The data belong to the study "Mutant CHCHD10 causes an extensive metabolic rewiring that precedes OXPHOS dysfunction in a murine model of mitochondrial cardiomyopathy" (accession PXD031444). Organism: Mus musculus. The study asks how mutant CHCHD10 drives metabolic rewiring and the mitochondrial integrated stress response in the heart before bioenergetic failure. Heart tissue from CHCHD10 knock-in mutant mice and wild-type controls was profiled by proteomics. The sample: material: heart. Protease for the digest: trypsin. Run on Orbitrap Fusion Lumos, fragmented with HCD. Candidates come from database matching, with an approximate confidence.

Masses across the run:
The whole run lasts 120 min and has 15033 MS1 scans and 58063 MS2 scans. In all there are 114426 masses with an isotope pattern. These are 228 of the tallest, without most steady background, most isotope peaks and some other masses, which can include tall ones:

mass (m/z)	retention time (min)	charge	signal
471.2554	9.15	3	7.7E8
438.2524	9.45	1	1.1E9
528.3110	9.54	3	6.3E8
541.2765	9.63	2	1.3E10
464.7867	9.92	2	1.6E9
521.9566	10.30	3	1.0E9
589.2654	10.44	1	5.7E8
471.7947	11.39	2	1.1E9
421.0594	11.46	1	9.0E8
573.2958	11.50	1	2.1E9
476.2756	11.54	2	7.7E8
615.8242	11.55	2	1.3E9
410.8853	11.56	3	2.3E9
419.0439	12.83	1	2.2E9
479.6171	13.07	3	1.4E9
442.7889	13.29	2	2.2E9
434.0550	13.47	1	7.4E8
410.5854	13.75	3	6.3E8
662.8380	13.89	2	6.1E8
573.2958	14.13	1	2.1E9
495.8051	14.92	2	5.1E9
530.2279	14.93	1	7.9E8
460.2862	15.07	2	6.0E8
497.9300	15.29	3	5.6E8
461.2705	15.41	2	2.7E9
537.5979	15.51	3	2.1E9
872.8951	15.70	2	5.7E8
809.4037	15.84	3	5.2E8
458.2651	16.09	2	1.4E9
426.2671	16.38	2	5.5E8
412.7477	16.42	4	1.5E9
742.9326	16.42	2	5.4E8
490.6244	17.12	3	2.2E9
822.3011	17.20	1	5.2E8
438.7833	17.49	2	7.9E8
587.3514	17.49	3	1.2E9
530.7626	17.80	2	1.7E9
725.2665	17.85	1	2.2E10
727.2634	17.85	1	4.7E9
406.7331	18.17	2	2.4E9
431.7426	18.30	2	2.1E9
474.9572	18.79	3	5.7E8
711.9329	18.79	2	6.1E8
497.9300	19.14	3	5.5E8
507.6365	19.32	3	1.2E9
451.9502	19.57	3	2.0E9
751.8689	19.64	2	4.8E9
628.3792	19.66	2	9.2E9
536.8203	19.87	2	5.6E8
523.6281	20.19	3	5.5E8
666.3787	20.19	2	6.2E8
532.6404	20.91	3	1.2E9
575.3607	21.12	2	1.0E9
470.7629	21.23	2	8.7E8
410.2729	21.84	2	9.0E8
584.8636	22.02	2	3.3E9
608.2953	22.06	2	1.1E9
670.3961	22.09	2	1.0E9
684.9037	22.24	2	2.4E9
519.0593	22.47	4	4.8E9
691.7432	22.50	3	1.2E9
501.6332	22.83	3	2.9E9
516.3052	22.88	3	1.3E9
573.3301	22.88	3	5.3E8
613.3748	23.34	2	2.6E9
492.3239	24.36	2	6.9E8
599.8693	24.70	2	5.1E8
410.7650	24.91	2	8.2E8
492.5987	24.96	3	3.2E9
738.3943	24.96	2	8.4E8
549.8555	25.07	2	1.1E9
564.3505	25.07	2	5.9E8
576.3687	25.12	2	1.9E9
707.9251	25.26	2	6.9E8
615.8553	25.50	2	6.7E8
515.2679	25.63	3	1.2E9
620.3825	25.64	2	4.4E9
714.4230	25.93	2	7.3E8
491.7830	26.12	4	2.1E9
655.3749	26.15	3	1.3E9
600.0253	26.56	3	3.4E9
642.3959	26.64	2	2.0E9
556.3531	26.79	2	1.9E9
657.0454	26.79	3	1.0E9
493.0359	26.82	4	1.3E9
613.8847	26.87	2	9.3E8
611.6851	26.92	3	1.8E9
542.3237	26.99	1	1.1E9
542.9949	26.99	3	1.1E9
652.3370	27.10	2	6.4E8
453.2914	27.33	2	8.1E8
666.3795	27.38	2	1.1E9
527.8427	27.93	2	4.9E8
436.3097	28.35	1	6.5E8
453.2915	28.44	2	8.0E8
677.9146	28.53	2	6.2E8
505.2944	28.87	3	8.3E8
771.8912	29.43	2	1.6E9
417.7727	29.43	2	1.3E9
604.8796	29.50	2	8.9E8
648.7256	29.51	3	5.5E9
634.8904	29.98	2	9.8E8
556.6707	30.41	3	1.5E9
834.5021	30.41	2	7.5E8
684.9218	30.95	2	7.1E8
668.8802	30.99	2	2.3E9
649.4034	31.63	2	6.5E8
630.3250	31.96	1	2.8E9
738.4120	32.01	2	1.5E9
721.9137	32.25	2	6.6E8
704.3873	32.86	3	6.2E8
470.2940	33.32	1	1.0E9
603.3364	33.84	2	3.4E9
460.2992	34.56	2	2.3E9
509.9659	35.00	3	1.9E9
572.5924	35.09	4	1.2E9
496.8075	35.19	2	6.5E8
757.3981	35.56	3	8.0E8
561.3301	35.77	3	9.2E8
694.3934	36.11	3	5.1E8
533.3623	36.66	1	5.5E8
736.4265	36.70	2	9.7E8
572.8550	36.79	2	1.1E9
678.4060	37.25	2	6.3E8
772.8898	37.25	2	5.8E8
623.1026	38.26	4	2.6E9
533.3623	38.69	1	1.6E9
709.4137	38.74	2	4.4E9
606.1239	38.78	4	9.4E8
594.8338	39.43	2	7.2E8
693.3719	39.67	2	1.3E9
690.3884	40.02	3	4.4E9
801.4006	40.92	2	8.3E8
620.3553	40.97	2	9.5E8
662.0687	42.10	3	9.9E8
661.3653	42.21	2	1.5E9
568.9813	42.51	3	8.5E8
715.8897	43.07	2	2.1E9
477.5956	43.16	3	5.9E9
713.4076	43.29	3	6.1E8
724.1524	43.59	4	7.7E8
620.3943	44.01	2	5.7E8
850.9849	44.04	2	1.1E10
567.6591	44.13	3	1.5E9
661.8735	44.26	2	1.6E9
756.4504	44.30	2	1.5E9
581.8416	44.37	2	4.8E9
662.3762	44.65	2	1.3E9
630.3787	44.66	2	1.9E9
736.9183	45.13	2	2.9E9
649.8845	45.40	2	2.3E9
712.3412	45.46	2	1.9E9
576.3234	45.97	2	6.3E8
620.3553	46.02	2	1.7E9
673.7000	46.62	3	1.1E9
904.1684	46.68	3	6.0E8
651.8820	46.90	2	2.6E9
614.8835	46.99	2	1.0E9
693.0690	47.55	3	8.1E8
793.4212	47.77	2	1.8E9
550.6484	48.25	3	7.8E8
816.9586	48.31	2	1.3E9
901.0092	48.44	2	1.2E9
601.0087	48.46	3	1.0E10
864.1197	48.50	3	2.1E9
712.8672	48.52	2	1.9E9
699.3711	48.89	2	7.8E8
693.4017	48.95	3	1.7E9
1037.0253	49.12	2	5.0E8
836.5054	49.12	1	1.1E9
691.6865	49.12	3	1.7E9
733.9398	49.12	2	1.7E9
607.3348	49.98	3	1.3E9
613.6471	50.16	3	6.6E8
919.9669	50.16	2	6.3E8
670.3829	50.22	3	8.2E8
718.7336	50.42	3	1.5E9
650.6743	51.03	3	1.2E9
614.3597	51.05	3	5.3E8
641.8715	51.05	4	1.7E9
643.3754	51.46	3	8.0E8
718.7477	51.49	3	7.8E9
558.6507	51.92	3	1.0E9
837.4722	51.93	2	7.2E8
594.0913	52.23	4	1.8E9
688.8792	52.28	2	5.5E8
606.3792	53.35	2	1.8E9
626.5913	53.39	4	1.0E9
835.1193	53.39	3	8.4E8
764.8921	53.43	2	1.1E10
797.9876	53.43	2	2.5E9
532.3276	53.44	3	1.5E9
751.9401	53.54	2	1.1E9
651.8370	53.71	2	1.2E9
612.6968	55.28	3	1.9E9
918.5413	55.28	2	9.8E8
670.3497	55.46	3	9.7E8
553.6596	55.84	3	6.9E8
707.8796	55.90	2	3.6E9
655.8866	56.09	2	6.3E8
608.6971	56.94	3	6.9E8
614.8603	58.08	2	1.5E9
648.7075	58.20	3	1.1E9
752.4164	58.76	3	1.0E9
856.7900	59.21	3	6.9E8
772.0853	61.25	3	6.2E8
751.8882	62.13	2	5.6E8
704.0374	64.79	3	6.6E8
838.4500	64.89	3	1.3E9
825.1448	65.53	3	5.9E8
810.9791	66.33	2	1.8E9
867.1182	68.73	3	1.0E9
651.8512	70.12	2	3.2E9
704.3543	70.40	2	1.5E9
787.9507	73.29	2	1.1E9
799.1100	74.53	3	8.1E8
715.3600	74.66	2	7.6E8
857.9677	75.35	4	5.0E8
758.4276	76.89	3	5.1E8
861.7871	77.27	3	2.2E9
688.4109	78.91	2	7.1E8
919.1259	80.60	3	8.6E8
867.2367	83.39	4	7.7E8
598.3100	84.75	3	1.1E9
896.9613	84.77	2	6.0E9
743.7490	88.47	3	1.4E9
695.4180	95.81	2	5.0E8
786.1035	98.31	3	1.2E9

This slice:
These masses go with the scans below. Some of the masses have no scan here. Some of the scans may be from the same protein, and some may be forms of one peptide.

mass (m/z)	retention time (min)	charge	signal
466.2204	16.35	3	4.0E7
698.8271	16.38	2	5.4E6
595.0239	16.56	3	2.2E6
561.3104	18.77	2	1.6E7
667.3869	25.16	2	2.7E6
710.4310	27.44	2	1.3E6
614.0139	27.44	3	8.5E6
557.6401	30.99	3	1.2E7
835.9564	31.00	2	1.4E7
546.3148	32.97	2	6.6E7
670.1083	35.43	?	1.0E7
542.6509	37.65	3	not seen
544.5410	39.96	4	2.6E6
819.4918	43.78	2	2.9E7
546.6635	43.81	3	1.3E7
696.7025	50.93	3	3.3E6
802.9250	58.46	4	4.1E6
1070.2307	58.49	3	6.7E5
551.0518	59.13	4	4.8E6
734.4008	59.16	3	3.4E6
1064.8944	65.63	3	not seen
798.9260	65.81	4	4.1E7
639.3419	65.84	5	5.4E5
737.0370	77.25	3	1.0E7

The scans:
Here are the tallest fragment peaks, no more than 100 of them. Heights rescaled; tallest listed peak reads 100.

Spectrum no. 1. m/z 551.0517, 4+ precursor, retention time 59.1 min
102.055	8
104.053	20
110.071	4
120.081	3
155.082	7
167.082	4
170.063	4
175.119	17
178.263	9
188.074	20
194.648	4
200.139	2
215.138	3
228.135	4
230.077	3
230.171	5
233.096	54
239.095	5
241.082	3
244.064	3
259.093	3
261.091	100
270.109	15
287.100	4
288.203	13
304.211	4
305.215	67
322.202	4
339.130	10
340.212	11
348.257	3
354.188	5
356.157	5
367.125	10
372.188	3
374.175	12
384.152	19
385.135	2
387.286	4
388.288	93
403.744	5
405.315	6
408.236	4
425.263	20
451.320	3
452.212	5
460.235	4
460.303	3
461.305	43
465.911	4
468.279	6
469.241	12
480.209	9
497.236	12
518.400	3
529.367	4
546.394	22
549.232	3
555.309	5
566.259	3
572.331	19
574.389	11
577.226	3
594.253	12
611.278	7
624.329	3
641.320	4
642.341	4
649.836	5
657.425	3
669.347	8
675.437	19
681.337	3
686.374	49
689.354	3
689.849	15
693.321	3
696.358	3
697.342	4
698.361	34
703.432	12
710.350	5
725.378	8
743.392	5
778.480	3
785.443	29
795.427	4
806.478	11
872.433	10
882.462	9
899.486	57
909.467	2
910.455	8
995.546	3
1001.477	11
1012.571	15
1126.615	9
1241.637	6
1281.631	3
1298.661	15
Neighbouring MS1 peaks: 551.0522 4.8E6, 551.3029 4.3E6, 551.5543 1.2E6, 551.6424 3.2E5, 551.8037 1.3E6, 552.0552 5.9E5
Marked peaks: b2 261.091 | whole tag 305.215 | y7 899.486 | a2 233.096 | y5 686.374 | y12^2+ 698.361 | y6 785.443 | LK(tmtpro) internal 546.394 | immonium M 104.053 | y3 425.263 | y4 572.331 | ELK(tmtpro) internal 675.437 | PGDN internal 384.152 | y1 175.119 | PGD internal 270.109 | y12-NH3^2+ 689.849 | y8 1012.571 | y11 1298.661 | y2 288.203 | PGDNL internal 497.236 | b3 374.175 | b4 806.478 | y7-NH3 882.462 | y9 1126.615 | immonium E 102.055 | y5-NH3 669.347 | PGDNLN internal 611.278 | PG internal 155.082 | y10 1241.637 | y11^2+ 649.836 | y4-NH3 555.309 | b4^2+ 403.744 | NL internal 228.135 | y11-NH3^2+ 641.320 | immonium H 110.071 | GDN internal 287.100 | y12^3+ 465.911 | y3-NH3 408.236 | ELK(tmtpro)-H2O internal 657.425 | LK(tmtpro)-CO internal 518.400 | immonium F 120.081 | y12-H2O^2+ 689.354 | DN internal 230.077 | y8-NH3 995.546 | y11-NH3 1281.631 | a4 778.480 | NL-CO internal 200.139
First choice: MELK(tmtpro)PGDNLNVNFHLR
How sure: 0.99
From: Complement C3 (C3, P01027)

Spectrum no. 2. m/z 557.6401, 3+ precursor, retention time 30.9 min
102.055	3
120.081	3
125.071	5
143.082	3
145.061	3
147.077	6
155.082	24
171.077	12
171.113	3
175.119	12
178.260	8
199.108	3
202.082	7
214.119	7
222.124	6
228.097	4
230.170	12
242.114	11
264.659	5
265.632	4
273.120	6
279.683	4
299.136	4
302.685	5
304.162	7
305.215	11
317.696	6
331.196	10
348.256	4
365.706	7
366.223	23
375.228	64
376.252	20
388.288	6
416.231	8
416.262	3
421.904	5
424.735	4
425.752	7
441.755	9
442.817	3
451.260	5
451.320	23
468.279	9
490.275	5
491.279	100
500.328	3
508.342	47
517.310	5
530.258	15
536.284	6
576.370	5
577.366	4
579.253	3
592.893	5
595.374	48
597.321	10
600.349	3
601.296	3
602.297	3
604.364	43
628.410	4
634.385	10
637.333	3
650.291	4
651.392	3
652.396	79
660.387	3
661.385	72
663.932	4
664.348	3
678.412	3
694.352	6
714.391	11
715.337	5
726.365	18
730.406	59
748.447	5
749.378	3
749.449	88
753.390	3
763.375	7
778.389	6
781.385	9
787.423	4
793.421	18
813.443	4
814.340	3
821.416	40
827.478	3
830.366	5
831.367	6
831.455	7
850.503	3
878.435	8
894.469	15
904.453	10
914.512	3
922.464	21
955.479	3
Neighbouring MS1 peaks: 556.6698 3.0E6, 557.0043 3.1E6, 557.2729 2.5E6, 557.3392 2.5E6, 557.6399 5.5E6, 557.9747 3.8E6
Marked peaks: b2 491.279 | y5 749.449 | y4 652.396 | b4 661.385 | y5^2+ 375.228 | y3 595.374 | y2 508.342 | b3 604.364 | b5 821.416 | PG internal 155.082 | y5-H2O^2+ 366.223 | y1 451.320 | b6 922.464 | b1 376.252 | a5 793.421 | a6 894.469 | whole tag 305.215 | PGS internal 242.114 | b6-H2O 904.453 | y4-H2O 634.385 | y6^2+ 425.752 | GSG internal 202.082 | y4-H2O^2+ 317.696 | a3 576.370 | PGSG internal 299.136 | a1 348.256 | y3-H2O 577.366 | TP internal 199.108 | y6 850.503 | IG internal 171.113 | GS internal 145.061
First choice: (tmtpro)-ADIGC(cam)TPGSGK(tmtpro)
How sure: 0.99
From: Complement C3 (C3, P01027)

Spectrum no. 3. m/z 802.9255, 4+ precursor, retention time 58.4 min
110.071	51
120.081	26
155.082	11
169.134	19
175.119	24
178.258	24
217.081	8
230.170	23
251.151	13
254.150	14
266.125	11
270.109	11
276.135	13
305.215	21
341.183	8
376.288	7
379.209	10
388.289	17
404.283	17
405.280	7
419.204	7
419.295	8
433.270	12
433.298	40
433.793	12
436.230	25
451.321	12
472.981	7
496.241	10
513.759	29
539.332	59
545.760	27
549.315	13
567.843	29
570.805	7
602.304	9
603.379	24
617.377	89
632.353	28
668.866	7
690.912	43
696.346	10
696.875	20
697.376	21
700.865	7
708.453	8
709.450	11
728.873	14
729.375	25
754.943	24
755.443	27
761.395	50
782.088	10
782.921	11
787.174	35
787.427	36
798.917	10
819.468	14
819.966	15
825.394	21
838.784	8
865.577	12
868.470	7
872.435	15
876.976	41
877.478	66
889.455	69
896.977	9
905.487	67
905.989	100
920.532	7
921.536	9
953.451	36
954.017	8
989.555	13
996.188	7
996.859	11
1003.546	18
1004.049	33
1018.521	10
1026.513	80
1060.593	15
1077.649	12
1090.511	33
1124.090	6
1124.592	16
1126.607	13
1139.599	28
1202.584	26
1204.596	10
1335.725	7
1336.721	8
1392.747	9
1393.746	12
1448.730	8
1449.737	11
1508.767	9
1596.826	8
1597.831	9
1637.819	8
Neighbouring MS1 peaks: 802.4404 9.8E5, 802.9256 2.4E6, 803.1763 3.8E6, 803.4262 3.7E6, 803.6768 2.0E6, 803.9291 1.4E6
Marked peaks: b11^2+ isotope 905.989 | b6^2+ 617.377 | y9-CH4SO 1026.513 | y8-CH4SO 889.455 | b11^2+ 905.487 | b10^2+ isotope 877.478 | b4^2+ 539.332 | immonium H 110.071 | y7-CH4SO 761.395 | b7^2+ 690.912 | b10^2+ 876.976 | y8 953.451 | y9 1090.511 | b13^2+ isotope 1004.049 | y9-CH4SO^2+ 513.759 | b5^2+ 567.843 | y6-CH4SO 632.353 | y10-CH4SO 1139.599 | y9^2+ 545.760 | b8^2+ isotope 755.443 | immonium F 120.081 | y4 436.230 | y13^2+ isotope 729.375 | y1 175.119 | b8^2+ 754.943 | y13-CH4SO^2+ isotope 697.376 | whole tag 305.215 | y7 825.394 | y13-CH4SO^2+ 696.875 | b13^2+ 1003.546 | b9^2+ isotope 819.966 | y13^2+ 728.873 | b9^2+ 819.468 | GPV internal 254.150 | y5 549.315 | b2 865.577 | b1 433.270 | y13-CH4SO isotope 1393.746 | b4 1077.649 | PDG internal 270.109 | y6 696.346 | y3 379.209 | y13-CH4SO 1392.747 | y10^2+ 602.304 | b11-NH3^2+ 896.977 | b22-H2O^2+ 1508.767 | b12^2+ 954.017 | y12-CH4SO isotope 1336.721 | y4-NH3 419.204 | a1 405.280 | b10-NH3^2+ 868.470 | y12-CH4SO 1335.725
First choice: (tmtpro)-QK(tmtpro)PDGVFQEDGPVIHQEM(ox)IGGFR
How sure: 0.99
From: Complement C3 (C3, P01027)

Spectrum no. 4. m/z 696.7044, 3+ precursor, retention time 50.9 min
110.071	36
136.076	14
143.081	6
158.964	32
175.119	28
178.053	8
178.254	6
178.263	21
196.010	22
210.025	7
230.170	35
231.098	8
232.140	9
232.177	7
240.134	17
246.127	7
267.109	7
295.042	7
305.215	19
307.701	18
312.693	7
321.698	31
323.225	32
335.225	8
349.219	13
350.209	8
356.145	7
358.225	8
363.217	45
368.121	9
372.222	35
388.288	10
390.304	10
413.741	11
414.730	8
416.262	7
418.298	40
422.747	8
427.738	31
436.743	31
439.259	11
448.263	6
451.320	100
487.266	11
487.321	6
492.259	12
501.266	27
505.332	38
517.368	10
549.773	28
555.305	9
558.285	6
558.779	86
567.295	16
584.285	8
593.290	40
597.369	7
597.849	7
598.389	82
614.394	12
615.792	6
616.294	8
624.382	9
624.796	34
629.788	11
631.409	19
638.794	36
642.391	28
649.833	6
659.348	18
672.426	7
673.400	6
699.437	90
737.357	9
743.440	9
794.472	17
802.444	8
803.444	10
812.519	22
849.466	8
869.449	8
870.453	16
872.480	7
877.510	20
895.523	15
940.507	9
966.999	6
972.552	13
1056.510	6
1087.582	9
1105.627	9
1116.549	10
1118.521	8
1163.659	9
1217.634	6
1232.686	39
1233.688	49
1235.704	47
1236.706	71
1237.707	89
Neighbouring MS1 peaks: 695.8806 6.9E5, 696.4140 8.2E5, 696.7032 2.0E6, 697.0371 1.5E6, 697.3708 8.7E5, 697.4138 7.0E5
Marked peaks: y1 451.320 | y3 699.437 | b7^2+ 558.779 | y2 598.389 | b4-H2O^2+ 363.217 | b1 418.298 | b2 505.332 | immonium H 110.071 | b8^2+ 638.794 | b4^2+ 372.222 | b5-H2O^2+ 427.738 | b5^2+ 436.743 | b3^2+ 321.698 | b3 642.391 | b7-H2O^2+ 549.773 | b6^2+ 501.266 | y4 812.519 | whole tag 305.215 | y5 972.552 | b6-H2O^2+ 492.259 | a3 614.394 | b8-H2O^2+ 629.788 | a1 390.304 | b7 1116.549 | y6 1087.582 | b3-H2O 624.382 | b4 743.440 | TE internal 231.098 | b3-H2O^2+ 312.693 | b5 872.480 | b2-H2O 487.321
First choice: (tmtpro)-ISHTEEDC(cam)LTFK(tmtpro)
How sure: 0.99
From: Complement C3 (C3, P01027)

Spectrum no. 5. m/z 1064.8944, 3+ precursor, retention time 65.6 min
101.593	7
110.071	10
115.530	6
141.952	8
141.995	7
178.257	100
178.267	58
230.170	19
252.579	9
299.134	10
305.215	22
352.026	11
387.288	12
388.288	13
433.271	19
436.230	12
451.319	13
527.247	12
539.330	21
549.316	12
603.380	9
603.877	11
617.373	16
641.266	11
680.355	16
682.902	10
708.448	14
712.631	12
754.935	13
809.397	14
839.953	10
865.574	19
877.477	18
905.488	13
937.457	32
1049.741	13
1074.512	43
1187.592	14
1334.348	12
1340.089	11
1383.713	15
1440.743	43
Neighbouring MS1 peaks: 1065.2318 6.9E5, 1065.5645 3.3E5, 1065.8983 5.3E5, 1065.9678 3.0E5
Against scan 3, the neutral mass is about 16.01 Da lighter. Shared peaks include scan 3's b1, b2, b4^2+, b6^2+, b8^2+, b11^2+, y4 and y5. Moved by the same mass: scan 3's y7 to 809.397, y8 to 937.457, y9 to 1074.512.
Marked peaks: y13 1440.743 | y9 1074.512 | y8 937.457 | whole tag 305.215 | b4^2+ 539.330 | b1 433.271 | b2 865.574 | b6^2+ 617.373 | y6 680.355 | y12 1383.713 | y10 1187.592 | y7 809.397 | b8^2+ 754.935 | b11^2+ 905.488 | y4 436.230 | y5 549.316 | immonium H 110.071
First choice: (tmtpro)-QK(tmtpro)PDGVFQEDGPVIHQEMIGGFR
How sure: 0.99
From: Complement C3 (C3, P01027)

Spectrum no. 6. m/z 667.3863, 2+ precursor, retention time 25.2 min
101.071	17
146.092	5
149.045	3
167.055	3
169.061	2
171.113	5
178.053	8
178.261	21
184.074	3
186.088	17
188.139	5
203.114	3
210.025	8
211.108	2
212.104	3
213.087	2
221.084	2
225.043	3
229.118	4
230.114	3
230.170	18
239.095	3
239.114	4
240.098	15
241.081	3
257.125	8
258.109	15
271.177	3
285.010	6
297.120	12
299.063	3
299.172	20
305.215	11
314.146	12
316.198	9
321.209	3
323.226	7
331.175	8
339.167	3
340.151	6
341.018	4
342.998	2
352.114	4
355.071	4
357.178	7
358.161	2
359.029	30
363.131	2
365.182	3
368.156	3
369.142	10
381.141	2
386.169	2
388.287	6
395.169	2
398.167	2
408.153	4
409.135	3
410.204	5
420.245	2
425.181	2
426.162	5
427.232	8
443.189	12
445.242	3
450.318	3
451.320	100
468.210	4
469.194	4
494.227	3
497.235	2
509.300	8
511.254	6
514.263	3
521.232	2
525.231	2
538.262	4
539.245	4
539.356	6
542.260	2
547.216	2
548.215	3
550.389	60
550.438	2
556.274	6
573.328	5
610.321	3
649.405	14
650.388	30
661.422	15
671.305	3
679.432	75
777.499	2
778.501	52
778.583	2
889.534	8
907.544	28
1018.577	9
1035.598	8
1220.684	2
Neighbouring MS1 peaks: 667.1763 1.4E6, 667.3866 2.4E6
Marked peaks: y1 451.320 | y3 679.432 | y2 550.389 | y4 778.501 | y5 907.544 | b3 299.172 | immonium Q 101.071 | GQ internal 186.088 | y3-H2O 661.422 | QE internal 258.109 | QE-H2O internal 240.098 | GQQE internal 443.189 | GQQ internal 314.146 | whole tag 305.215 | y6-NH3 1018.577 | QQ internal 257.125 | y5-H2O 889.534 | y6-H2O^2+ 509.300 | y6 1035.598 | b4 427.232 | QEV internal 357.178 | EVE-H2O internal 340.151 | b5 556.274 | y7-H2O^2+ 573.328 | b2 171.113 | b4-NH3 410.204 | EV internal 229.118 | b5-H2O 538.262 | b5-NH3 539.245 | QEV-H2O internal 339.167 | a3 271.177 | QQE-H2O internal 368.156 | QE-CO internal 230.114 | QQE internal 386.169 | y8 1220.684 | EV-H2O internal 211.108 | EVE internal 358.161
First choice: IGQQEVEVK(tmtpro)
How sure: 0.99
From: Complement C3 (C3, P01027)

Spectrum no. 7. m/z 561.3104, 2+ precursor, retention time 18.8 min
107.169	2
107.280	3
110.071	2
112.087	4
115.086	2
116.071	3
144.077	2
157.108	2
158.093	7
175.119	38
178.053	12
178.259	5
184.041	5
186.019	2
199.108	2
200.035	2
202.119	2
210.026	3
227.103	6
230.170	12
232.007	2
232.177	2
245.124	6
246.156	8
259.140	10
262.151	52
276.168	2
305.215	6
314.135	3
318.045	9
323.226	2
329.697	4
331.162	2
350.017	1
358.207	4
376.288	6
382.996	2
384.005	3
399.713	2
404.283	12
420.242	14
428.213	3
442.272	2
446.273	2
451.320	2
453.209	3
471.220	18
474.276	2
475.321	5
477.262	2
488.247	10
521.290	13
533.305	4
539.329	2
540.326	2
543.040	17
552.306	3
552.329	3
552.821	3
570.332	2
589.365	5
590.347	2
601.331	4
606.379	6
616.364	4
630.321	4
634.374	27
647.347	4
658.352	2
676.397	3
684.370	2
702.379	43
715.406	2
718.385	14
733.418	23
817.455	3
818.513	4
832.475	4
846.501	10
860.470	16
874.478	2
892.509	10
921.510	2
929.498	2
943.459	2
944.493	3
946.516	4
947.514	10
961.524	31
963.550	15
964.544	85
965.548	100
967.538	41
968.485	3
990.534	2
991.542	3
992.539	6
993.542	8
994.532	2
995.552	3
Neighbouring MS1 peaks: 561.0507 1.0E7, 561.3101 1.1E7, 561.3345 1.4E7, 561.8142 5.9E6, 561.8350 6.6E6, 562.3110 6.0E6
Marked peaks: y2 262.151 | y6 702.379 | y1 175.119 | b3 634.374 | y4-NH3 471.220 | b5 860.470 | b1 420.242 | b2 521.290 | y4 488.247 | y1-NH3 158.093 | y2-NH3 245.124 | a3 606.379 | whole tag 305.215 | immonium R-NH3 112.087 | a5 832.475 | y5 601.331 | b3-H2O 616.364 | precursor-H2O^2+ 552.306 | PES internal 314.135 | y6-H2O 684.370 | y1-H2O 157.108 | b6-H2O 929.498
First choice: (tmtpro)-DTLPESR
How sure: 0.99
From: Complement C3 (C3, P01027)
Looks chimeric with: (tmtpro)-VANSGITR, 2+, precursor 561.33. Ions: y2 276.168 | y4 446.273 | b2 475.321 | y5 533.305 | b3 589.365 | y6 647.347 | b4 676.397 | y7 718.385 | b5 733.418 | b6 846.501

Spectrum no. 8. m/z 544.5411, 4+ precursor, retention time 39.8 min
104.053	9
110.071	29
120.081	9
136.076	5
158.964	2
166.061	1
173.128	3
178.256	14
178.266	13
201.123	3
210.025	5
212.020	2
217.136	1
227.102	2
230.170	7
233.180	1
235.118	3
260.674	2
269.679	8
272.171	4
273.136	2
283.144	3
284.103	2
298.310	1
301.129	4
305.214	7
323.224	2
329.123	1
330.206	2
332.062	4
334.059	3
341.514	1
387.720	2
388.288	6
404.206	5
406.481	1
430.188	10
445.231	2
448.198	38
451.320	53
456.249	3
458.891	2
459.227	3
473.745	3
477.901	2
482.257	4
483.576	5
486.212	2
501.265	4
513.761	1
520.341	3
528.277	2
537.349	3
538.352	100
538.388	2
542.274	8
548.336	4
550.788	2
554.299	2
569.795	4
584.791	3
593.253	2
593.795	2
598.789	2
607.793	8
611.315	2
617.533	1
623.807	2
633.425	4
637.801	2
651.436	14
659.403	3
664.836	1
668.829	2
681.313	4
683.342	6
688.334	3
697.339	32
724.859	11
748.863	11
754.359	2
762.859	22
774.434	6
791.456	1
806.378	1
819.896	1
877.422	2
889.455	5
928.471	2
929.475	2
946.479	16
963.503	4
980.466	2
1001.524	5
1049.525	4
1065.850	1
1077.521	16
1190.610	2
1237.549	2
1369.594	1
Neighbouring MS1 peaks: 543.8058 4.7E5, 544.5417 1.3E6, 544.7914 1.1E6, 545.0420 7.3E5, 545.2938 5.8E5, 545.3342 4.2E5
Marked peaks: y2 538.352 | y1 451.320 | b3 448.198 | b9^2+ 697.339 | immonium H 110.071 | b10^2+ 762.859 | PEK(tmtpro)DDG internal 946.479 | y3 651.436 | b3-H2O 430.188 | immonium F 120.081 | immonium M 104.053 | y2^2+ 269.679 | whole tag 305.214 | PEK(tmtpro)D internal 774.434 | immonium Y 136.076 | PEK(tmtpro)DD internal 889.455 | y3-H2O 633.425 | YH internal 301.129 | K(tmtpro)D internal 548.336 | a2 283.144 | LS-CO internal 173.128 | b9-H2O^2+ 688.334 | y2-H2O 520.341 | PEK(tmtpro) internal 659.403 | HP internal 235.118 | LS internal 201.123 | b7^2+ 611.315 | PE internal 227.102 | b8^2+ 668.829 | YH-CO internal 273.136 | y2-H2O^2+ 260.674
First choice: FYHPEK(tmtpro)DDGMLSK(tmtpro)
How sure: 0.99
From: Complement C3 (C3, P01027)

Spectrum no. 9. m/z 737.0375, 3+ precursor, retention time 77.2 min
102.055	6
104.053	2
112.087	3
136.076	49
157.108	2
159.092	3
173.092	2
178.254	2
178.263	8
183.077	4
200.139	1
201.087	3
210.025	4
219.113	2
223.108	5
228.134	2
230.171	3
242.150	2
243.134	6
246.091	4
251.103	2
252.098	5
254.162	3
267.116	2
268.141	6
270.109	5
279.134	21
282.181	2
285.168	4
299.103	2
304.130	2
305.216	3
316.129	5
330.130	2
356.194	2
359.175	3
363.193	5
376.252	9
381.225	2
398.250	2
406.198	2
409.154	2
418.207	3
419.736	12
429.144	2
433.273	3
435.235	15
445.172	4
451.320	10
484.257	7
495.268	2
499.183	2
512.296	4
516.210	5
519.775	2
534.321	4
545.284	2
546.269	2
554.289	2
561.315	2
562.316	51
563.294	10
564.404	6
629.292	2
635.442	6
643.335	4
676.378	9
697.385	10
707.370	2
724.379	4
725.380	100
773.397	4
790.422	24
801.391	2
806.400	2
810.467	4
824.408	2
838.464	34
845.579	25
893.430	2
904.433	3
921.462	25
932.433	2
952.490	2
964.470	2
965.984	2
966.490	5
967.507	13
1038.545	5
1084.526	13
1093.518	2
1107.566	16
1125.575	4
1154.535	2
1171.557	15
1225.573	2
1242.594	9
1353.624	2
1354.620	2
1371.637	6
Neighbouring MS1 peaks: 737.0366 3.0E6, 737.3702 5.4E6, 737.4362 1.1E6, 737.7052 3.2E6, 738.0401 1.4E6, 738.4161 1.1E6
Marked peaks: b4 725.380 | b3 562.316 | immonium Y 136.076 | b5 838.464 | y7 921.462 | y6 790.422 | y2 279.134 | b8-H2O 1107.566 | y9 1171.557 | y3 435.235 | b6 967.507 | y8 1084.526 | a4 697.385 | y4 563.294 | y10 1242.594 | y5 676.378 | b1 376.252 | IE internal 243.134 | y11 1371.637 | immonium E 102.055 | SY-CO internal 223.108 | b7 1038.545 | a5 810.467 | b8 1125.575 | NLQR internal 512.296 | a3 534.321 | MN internal 246.091 | y6-NH3 773.397 | QR internal 285.168 | EA-H2O internal 183.077 | b2 433.273 | y3-NH3 418.207 | RP internal 254.162 | MNL internal 359.175 | y7-NH3 904.433 | whole tag 305.216 | EA internal 201.087 | immonium R-NH3 112.087 | y9-NH3 1154.535 | immonium M 104.053 | y4-H2O 545.284 | y11-NH3 1354.620 | b4-H2O 707.370 | NL internal 228.134 | YMN internal 409.154 | EYI internal 406.198 | y4-NH3 546.269 | b14^2+ 965.984 | SY internal 251.103 | NLQ internal 356.194 | LQR internal 398.250 | y10-NH3 1225.573 | LQ internal 242.150 | y11-H2O 1353.624 | EA-CO internal 173.092 | NL-CO internal 200.139
First choice: (tmtpro)-AGEYIEASYMNLQRPY
How sure: 0.99
From: Complement C3 (C3, P01027)

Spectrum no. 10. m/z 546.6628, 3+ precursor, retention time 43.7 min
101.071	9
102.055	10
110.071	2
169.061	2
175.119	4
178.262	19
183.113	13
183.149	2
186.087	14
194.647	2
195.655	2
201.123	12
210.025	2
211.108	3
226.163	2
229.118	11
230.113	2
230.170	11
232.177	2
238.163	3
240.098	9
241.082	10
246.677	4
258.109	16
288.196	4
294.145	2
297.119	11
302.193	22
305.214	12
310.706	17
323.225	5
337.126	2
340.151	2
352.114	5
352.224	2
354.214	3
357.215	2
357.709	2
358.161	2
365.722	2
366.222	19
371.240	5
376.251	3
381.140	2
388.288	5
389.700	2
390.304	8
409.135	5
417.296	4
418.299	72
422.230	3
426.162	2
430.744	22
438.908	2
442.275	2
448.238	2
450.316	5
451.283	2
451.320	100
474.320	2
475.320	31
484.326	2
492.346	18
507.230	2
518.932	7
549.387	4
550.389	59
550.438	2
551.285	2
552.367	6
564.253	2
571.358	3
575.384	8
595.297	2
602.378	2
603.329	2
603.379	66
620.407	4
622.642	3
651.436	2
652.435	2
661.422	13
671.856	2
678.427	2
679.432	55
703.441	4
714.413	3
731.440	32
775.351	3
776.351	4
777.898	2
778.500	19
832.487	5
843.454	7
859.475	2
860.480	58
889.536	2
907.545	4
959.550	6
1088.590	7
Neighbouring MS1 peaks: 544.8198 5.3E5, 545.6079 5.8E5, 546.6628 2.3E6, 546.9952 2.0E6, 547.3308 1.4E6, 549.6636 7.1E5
Compared with scan 6, the neutral mass is about 304.21 Da heavier. Recurring here: that scan's y1, y2, y3, y4 and y5. Shifted by that mass: scan 6's b2 to 475.320, b3 to 603.379, b4 to 731.440, b5 to 860.480.
Marked peaks: y1 451.320 | b1 418.299 | b3 603.379 | y2 550.389 | b5 860.480 | y3 679.432 | b4 731.440 | b2 475.320 | y4 778.500 | QE internal 258.109 | GQ internal 186.087 | y3-H2O 661.422 | whole tag 305.214 | EV-CO internal 201.123 | EV internal 229.118 | immonium E 102.055 | immonium Q 101.071 | QE-H2O internal 240.098 | a3 575.384 | a1 390.304 | b5-NH3 843.454 | b7 1088.590 | b6 959.550 | a5 832.487 | y5 907.545 | a4 703.441 | EV-H2O internal 211.108 | b4-NH3 714.413 | y5-H2O 889.536 | EVE-H2O internal 340.151 | y1^2+ 226.163 | QE-CO internal 230.113 | EVE internal 358.161
First choice: (tmtpro)-IGQQEVEVK(tmtpro)
How sure: 0.99
From: Complement C3 (C3, P01027)

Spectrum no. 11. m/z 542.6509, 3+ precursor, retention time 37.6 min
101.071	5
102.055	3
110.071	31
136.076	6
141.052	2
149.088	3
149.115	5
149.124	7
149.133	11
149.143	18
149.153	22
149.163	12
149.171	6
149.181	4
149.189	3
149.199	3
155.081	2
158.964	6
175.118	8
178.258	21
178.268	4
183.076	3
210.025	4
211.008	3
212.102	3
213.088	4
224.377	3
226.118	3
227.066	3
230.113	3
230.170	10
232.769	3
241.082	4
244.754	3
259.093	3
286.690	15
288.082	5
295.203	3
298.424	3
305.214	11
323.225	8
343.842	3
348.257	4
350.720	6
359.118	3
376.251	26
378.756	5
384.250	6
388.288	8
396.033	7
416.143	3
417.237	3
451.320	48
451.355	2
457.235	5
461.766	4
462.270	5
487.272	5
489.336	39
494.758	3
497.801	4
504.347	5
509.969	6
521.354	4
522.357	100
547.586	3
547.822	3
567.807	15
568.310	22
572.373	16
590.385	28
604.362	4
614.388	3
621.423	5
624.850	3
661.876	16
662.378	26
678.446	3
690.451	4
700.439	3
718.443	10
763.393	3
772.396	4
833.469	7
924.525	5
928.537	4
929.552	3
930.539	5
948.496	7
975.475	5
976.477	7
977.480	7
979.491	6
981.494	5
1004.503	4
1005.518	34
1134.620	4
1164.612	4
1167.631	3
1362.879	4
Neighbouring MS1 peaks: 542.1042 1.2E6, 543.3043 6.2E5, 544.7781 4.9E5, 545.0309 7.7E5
Marked peaks: y2 522.357 | y1 451.320 | b2 489.336 | b7 1005.518 | b3 590.385 | b1 376.251 | b3-H2O 572.373 | whole tag 305.214 | b4 718.443 | b5 833.469 | b6 948.496 | y3 621.423 | DDG internal 288.082 | immonium Q 101.071 | y2-H2O 504.347 | a1 348.257 | a4 690.451 | QDD internal 359.118 | y4 678.446 | QDDG internal 416.143
First choice: (tmtpro)-ALTQDDGVAK(tmtpro)
How sure: 0.99
From: Complement C3 (C3, P01027)

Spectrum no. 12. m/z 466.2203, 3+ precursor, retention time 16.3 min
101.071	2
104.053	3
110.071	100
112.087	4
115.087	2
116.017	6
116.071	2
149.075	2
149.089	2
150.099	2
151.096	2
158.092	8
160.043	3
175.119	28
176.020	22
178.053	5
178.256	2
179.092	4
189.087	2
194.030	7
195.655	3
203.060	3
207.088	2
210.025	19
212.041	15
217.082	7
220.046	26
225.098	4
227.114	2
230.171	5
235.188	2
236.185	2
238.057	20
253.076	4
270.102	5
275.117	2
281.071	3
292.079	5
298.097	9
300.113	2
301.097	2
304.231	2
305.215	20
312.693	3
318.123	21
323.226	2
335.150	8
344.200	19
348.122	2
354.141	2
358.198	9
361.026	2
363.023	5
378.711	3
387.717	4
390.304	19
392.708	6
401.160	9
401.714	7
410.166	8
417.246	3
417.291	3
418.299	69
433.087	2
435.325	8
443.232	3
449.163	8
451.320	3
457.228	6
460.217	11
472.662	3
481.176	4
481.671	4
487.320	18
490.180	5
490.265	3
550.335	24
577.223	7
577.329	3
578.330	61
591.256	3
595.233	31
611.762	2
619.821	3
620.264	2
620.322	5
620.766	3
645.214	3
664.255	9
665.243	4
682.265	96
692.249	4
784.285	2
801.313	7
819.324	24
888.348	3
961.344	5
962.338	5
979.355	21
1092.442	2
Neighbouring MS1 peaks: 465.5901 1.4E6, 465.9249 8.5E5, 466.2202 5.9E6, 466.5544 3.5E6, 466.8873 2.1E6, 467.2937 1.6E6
Marked peaks: immonium H 110.071 | y5 682.265 | b1 418.299 | b2 578.330 | y4 595.233 | y1 175.119 | y6 819.324 | a2 550.335 | y7 979.355 | y2-NH3 318.123 | whole tag 305.215 | a1 390.304 | precursor-H2O^3+ 460.217 | C(cam)H internal 298.097 | y6-H2O^2+ 401.160 | b3^2+ 358.198 | y5-H2O 664.255 | y3-NH3 449.163 | y2 335.150 | y6^2+ 410.166 | y1-NH3 158.092 | y6-H2O 801.313 | b4^2+ 401.714 | SE internal 217.082 | y4-H2O 577.223 | b4-H2O^2+ 392.708 | b5-H2O^2+ 457.228 | MC(cam) internal 292.079 | C(cam)H-CO internal 270.102 | y7-H2O 961.344 | y7^2+ 490.180 | HS internal 225.098 | y7-NH3^2+ 481.671 | y7-H2O^2+ 481.176 | immonium R-NH3 112.087 | y5-NH3 665.243 | immonium M 104.053 | HSE internal 354.141 | HS-H2O internal 207.088 | SEM internal 348.122 | SE-CO internal 189.087
First choice: (tmtpro)-LC(cam)HSEMC(cam)R
How sure: 0.99
From: Complement C3 (C3, P01027)

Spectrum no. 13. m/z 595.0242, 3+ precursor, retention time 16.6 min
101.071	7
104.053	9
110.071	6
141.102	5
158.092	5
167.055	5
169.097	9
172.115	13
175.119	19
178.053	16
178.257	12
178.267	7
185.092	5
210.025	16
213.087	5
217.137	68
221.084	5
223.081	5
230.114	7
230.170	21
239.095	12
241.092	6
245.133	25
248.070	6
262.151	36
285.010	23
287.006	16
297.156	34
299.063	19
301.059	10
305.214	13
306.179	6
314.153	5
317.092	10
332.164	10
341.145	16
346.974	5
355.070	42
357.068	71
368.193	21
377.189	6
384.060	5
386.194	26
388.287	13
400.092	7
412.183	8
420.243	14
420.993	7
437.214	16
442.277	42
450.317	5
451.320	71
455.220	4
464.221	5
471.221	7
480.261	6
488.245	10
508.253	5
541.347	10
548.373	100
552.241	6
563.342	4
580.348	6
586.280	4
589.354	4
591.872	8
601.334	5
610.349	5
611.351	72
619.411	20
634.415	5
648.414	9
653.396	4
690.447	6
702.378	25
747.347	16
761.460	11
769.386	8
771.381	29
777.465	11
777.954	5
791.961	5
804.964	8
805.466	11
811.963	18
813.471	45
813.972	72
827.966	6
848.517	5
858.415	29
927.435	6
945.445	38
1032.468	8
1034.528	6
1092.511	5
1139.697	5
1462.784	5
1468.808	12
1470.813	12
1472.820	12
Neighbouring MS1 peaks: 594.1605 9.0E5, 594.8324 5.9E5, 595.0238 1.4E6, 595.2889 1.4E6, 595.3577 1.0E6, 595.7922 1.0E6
Against scan 7, the neutral mass is about 661.44 Da heavier. Shared peaks include scan 7's y1, y2, y4, y5 and y6.
Marked peaks: y2 262.151 | y6 702.378 | y1 175.119 | whole tag 305.214 | b8^2+ 761.460 | b4^2+ 541.347 | y4 488.245 | b6^2+ 648.414 | b5^2+ 591.872 | y4-NH3 471.221 | y5 601.334 | y1-NH3 158.092 | precursor-NH3^3+ 589.354
First choice: TK(tmtpro)K(tmtpro)DTLPESR
How sure: 0.70
From: Complement C3 (C3, P01027), if the peptide is right

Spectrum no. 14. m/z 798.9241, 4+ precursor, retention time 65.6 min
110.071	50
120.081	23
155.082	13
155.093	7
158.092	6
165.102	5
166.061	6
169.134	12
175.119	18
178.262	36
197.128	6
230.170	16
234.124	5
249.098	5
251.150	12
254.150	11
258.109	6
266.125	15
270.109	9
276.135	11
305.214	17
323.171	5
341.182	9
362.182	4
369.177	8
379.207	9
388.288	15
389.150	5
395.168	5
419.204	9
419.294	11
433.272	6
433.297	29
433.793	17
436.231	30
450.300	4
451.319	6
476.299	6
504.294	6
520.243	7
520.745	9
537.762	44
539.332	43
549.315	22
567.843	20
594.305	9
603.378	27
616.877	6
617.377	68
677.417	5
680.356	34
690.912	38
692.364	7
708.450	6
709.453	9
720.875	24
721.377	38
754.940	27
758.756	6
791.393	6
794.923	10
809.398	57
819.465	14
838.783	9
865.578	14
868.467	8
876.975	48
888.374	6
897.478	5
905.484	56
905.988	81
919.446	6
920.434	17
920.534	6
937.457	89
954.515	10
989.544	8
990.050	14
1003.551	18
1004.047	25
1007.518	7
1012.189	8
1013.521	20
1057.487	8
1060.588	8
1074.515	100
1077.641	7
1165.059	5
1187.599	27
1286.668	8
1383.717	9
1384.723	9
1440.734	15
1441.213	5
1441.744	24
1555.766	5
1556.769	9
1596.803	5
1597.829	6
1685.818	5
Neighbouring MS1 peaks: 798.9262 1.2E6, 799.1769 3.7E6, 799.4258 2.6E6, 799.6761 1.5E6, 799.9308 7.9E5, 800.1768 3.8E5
Same neutral mass as scan 5, at another charge and at about the same time. Recurring here: scan 5's y5, y6, y7, y8, y9, y10, y12 and y13.
Marked peaks: y9 1074.515 | y8 937.457 | b11^2+ isotope 905.988 | b6^2+ 617.377 | y7 809.398 | b11^2+ 905.484 | immonium H 110.071 | b10^2+ 876.975 | y9^2+ 537.762 | b4^2+ 539.332 | b7^2+ 690.912 | y13^2+ isotope 721.377 | y6 680.356 | y4 436.231 | b8^2+ 754.940 | y10 1187.599 | b13^2+ isotope 1004.047 | y13^2+ 720.875 | y13 isotope 1441.744 | immonium F 120.081 | y5 549.315 | b5^2+ 567.843 | y1 175.119 | b13^2+ 1003.551 | y8-NH3 920.434 | whole tag 305.214 | HQ internal 266.125 | y13 1440.734 | b9^2+ 819.465 | b2 865.578 | GP internal 155.082 | IH internal 251.150 | PV-CO internal 169.134 | FQ internal 276.135 | GPV internal 254.150 | PDG internal 270.109 | y10^2+ 594.305 | y3 379.207 | y14 isotope 1556.769 | y4-NH3 419.204 | y12 isotope 1384.723 | y12 1383.717 | b10-NH3^2+ 868.467 | y9-NH3 1057.487 | PDGV internal 369.177 | y11 1286.668 | y12^2+ 692.364 | b1 433.272 | y7-H2O 791.393 | y8-H2O 919.446 | QE internal 258.109 | PV internal 197.128 | y1-NH3 158.092 | HQE internal 395.168 | y14 1555.766 | QEM internal 389.150 | y3-NH3 362.182
First choice: (tmtpro)-QK(tmtpro)PDGVFQEDGPVIHQEMIGGFR
How sure: 0.99
From: Complement C3 (C3, P01027)

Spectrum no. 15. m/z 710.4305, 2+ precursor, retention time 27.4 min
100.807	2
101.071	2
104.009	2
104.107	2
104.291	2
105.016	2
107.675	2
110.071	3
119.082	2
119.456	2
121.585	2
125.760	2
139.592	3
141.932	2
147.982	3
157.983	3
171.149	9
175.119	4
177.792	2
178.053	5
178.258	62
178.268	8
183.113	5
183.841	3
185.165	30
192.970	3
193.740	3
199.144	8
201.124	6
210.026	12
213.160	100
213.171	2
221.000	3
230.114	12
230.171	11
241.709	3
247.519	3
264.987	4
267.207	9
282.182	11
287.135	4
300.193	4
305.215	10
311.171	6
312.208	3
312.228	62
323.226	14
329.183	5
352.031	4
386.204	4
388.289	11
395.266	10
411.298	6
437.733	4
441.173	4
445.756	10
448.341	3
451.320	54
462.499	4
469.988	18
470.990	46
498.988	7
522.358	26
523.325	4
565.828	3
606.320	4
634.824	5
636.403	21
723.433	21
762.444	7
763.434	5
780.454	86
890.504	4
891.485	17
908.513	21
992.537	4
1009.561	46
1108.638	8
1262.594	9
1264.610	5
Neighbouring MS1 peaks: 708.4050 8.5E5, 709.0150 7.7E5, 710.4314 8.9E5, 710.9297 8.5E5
Marked peaks: b2 213.160 | y5 780.454 | b3 312.228 | y1 451.320 | y7 1009.561 | a2 185.165 | y2 522.358 | y6 908.513 | y4 723.433 | y3 636.403 | y6-NH3 891.485 | TQ internal 230.114 | VVT-H2O internal 282.182 | whole tag 305.215 | y6-H2O^2+ 445.756 | VV-CO internal 171.149 | VV internal 199.144 | y8 1108.638 | y5-H2O 762.444 | VTQ-H2O internal 311.171 | b4 411.298 | VT internal 201.124 | VTQ internal 329.183 | VT-H2O internal 183.113 | y5-NH3 763.434 | y7-NH3 992.537 | VTQG internal 386.204 | y6-H2O 890.504 | VVT internal 300.193 | TQG internal 287.135 | immonium Q 101.071
First choice: VLVVTQGSNAK(tmtpro)
How sure: 0.99
From: Complement C3 (C3, P01027)

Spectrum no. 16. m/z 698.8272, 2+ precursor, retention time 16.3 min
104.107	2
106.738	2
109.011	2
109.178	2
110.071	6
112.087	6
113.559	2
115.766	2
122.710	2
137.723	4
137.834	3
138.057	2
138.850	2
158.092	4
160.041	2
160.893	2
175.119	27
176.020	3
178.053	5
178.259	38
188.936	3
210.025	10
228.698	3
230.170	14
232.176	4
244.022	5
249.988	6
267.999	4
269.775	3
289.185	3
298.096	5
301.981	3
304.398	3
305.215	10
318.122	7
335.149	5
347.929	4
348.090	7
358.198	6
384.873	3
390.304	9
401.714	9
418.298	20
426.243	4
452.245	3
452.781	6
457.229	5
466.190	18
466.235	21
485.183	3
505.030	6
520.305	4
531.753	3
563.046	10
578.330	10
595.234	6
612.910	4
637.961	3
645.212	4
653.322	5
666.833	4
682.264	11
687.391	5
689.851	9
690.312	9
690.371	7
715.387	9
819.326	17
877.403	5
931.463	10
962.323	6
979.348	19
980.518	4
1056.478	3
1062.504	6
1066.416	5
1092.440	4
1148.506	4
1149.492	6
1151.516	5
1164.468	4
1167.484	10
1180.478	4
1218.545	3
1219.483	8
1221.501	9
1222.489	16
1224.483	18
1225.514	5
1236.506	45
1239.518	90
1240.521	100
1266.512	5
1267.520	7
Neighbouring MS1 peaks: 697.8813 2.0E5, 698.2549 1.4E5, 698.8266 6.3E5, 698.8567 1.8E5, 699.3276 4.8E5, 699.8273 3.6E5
The same neutral mass as scan 12, in a different charge state and at about the same time. Recurring here: scan 12's b2, b4^2+, y1, y2, y4, y5, y6 and y7.
Marked peaks: y1 175.119 | b5^2+ 466.235 | b1 418.298 | y7 979.348 | y3 466.190 | y6 819.326 | y5 682.264 | b2 578.330 | b5 931.463 | whole tag 305.215 | b4^2+ 401.714 | precursor-NH3^2+ 690.312 | a1 390.304 | b3 715.387 | y2-NH3 318.122 | immonium H 110.071 | b6 1062.504 | immonium R-NH3 112.087 | y4 595.234 | y7-NH3 962.323 | y2 335.149 | b5-H2O^2+ 457.229 | a3 687.391 | y1-NH3 158.092 | b6^2+ 531.753 | HSEM internal 485.183
First choice: (tmtpro)-LC(cam)HSEMC(cam)R
How sure: 0.99
From: Complement C3 (C3, P01027)

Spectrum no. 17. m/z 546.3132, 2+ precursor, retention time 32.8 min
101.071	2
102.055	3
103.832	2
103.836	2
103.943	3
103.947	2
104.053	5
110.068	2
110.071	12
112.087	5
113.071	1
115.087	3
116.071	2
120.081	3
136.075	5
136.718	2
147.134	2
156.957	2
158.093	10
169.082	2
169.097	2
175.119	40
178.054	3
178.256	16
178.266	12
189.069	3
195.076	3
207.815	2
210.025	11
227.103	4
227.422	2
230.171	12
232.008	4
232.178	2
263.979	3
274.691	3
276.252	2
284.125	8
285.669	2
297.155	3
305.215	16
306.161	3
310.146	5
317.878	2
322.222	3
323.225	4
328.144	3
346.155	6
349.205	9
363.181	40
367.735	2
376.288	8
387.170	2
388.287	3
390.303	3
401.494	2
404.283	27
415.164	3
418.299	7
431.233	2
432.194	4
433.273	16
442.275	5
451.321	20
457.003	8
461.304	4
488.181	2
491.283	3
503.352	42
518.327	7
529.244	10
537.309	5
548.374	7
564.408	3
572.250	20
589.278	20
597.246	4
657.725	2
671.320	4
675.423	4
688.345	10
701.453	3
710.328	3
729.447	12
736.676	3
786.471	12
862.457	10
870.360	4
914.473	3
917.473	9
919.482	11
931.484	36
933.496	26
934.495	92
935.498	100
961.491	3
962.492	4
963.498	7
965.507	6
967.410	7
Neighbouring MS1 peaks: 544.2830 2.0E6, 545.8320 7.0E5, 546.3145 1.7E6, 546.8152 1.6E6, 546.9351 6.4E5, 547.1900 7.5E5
Marked peaks: b2 503.352 | y1 175.119 | y3 363.181 | b1 404.283 | y5-NH3 572.250 | y5 589.278 | whole tag 305.215 | b5 786.471 | b4 729.447 | y6 688.345 | y1-NH3 158.093 | PEG internal 284.125 | a1 376.288 | y3-NH3 346.155 | precursor-H2O^2+ 537.309 | immonium R-NH3 112.087 | immonium M 104.053 | y6-NH3 671.320 | PEGM internal 415.164 | a4 701.453 | immonium E 102.055 | y2 306.161
First choice: (tmtpro)-VVPEGMR
How sure: 0.95
From: Complement C3 (C3, P01027)

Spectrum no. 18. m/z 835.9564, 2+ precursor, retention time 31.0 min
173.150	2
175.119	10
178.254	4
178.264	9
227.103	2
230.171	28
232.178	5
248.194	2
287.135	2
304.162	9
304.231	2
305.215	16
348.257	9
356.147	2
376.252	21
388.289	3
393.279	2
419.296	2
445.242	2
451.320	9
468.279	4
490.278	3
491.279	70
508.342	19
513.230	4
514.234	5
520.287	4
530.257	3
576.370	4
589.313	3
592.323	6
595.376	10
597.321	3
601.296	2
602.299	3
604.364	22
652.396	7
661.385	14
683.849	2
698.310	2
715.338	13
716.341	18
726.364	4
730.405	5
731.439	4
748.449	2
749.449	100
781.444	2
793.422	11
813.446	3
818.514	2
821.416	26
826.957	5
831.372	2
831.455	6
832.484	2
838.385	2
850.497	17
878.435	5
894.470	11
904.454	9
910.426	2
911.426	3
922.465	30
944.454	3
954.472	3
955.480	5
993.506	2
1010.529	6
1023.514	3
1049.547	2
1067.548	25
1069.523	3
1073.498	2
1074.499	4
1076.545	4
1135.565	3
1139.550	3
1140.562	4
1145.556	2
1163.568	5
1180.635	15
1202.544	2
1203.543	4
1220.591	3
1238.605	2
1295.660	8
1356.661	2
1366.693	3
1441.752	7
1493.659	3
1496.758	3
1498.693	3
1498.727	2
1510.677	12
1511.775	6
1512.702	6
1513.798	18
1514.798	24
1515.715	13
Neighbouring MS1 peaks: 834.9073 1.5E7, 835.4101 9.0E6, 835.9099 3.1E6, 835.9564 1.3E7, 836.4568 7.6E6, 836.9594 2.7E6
Same neutral mass as scan 2, at another charge and at about the same time. Recurring here: scan 2's b5, b6, y1, y2, y3, y4, y5 and y6.
Marked peaks: y5 749.449 | b2 491.279 | b6 922.465 | b5 821.416 | y8 1067.548 | b3 604.364 | b1 376.252 | y2 508.342 | y6 850.497 | whole tag 305.215 | y9 1180.635 | b4 661.385 | a5 793.422 | a6 894.470 | y3 595.376 | y1 451.320 | b6-H2O 904.454 | a1 348.257 | y10 1295.660 | y4 652.396 | y7 1010.529 | precursor-H2O^2+ 826.957 | b9 1163.568 | y5-H2O 731.439 | a3 576.370 | b8 1076.545 | b10 1220.591 | b9-H2O 1145.556 | y6-H2O 832.484 | y7-NH3 993.506 | y8-H2O 1049.547
First choice: (tmtpro)-ADIGC(cam)TPGSGK(tmtpro)
How sure: 0.99
From: Complement C3 (C3, P01027)

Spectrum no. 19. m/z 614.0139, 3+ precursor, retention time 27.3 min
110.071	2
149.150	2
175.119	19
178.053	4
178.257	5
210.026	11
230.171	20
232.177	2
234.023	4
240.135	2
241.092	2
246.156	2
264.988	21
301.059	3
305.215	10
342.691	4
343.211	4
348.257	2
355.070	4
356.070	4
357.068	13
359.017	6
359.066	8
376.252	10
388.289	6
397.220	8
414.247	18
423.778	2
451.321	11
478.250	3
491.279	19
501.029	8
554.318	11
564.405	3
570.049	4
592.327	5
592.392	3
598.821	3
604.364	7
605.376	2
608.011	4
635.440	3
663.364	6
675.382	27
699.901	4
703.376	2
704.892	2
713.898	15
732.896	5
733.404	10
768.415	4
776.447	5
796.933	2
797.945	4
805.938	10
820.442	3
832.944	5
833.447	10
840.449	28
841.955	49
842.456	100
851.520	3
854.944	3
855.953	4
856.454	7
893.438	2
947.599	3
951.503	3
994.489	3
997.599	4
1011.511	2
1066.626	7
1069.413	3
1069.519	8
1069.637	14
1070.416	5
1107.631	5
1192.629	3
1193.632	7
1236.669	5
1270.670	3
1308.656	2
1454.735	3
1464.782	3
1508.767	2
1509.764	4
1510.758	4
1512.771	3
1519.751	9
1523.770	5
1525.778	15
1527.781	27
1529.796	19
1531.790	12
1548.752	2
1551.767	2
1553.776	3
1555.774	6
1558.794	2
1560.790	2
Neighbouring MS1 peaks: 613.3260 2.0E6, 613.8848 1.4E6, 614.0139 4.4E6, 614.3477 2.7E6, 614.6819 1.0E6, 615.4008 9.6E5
Marked peaks: y9^2+ 675.382 | b2 491.279 | y1 175.119 | y4 414.247 | b7^2+ 713.898 | y7^2+ 554.318 | b4 733.404 | b1 376.252 | whole tag 305.215 | y4-NH3 397.220 | b3 604.364 | y10^2+ 732.896 | y7 1107.631 | y8 1236.669 | precursor-H2O^3+ 608.011 | b9^2+ 797.945 | y10 1464.782 | y6 947.599 | b6 994.489 | y5^2+ 423.778 | PAA internal 240.135 | y2 246.156 | b7-H2O^2+ 704.892 | a1 348.257 | b5 893.438
First choice: (tmtpro)-ADLEC(cam)TK(tmtpro)PAAR
How sure: 0.99
From: Complement C3 (C3, P01027)

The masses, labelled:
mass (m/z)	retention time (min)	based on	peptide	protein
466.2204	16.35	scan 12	(tmtpro)-LC(cam)HSEMC(cam)R	C3
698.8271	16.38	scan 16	(tmtpro)-LC(cam)HSEMC(cam)R	C3
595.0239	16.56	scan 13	TK(tmtpro)K(tmtpro)DTLPESR (uncertain)	C3, if the peptide is right
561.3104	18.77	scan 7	(tmtpro)-DTLPESR	C3
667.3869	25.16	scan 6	IGQQEVEVK(tmtpro)	C3
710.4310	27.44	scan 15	VLVVTQGSNAK(tmtpro)	C3
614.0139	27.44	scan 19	(tmtpro)-ADLEC(cam)TK(tmtpro)PAAR	C3
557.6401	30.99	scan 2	(tmtpro)-ADIGC(cam)TPGSGK(tmtpro)	C3
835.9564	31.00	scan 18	(tmtpro)-ADIGC(cam)TPGSGK(tmtpro)	C3
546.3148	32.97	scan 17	(tmtpro)-VVPEGMR	C3
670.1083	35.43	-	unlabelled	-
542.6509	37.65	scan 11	(tmtpro)-ALTQDDGVAK(tmtpro)	C3
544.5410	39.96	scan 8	FYHPEK(tmtpro)DDGMLSK(tmtpro)	C3
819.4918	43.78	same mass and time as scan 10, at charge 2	(tmtpro)-IGQQEVEVK(tmtpro)	C3
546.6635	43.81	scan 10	(tmtpro)-IGQQEVEVK(tmtpro)	C3
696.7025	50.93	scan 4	(tmtpro)-ISHTEEDC(cam)LTFK(tmtpro)	C3
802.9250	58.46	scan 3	(tmtpro)-QK(tmtpro)PDGVFQEDGPVIHQEM(ox)IGGFR	C3
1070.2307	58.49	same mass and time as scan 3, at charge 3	(tmtpro)-QK(tmtpro)PDGVFQEDGPVIHQEM(ox)IGGFR	C3
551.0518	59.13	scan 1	MELK(tmtpro)PGDNLNVNFHLR	C3
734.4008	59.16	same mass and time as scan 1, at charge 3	MELK(tmtpro)PGDNLNVNFHLR	C3
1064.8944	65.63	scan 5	(tmtpro)-QK(tmtpro)PDGVFQEDGPVIHQEMIGGFR	C3
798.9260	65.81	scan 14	(tmtpro)-QK(tmtpro)PDGVFQEDGPVIHQEMIGGFR	C3
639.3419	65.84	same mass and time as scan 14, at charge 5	(tmtpro)-QK(tmtpro)PDGVFQEDGPVIHQEMIGGFR	C3
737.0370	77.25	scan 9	(tmtpro)-AGEYIEASYMNLQRPY	C3

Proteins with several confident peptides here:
- Scans 1, 2, 3, 4, 5, 6, 7, 8, 9, 10, 11, 12, 14, 15, 16, 17, 18 and 19: 13 peptides of Complement C3 (C3, P01027). These scans cover residues 388-408, 429-435, 463-478, 622-632, 657-667, 905-913, 931-937, 1112-1134, 1172-1187, 1451-1462 and 1492-1512 of its 1663 residues. Scan 13 may belong here too.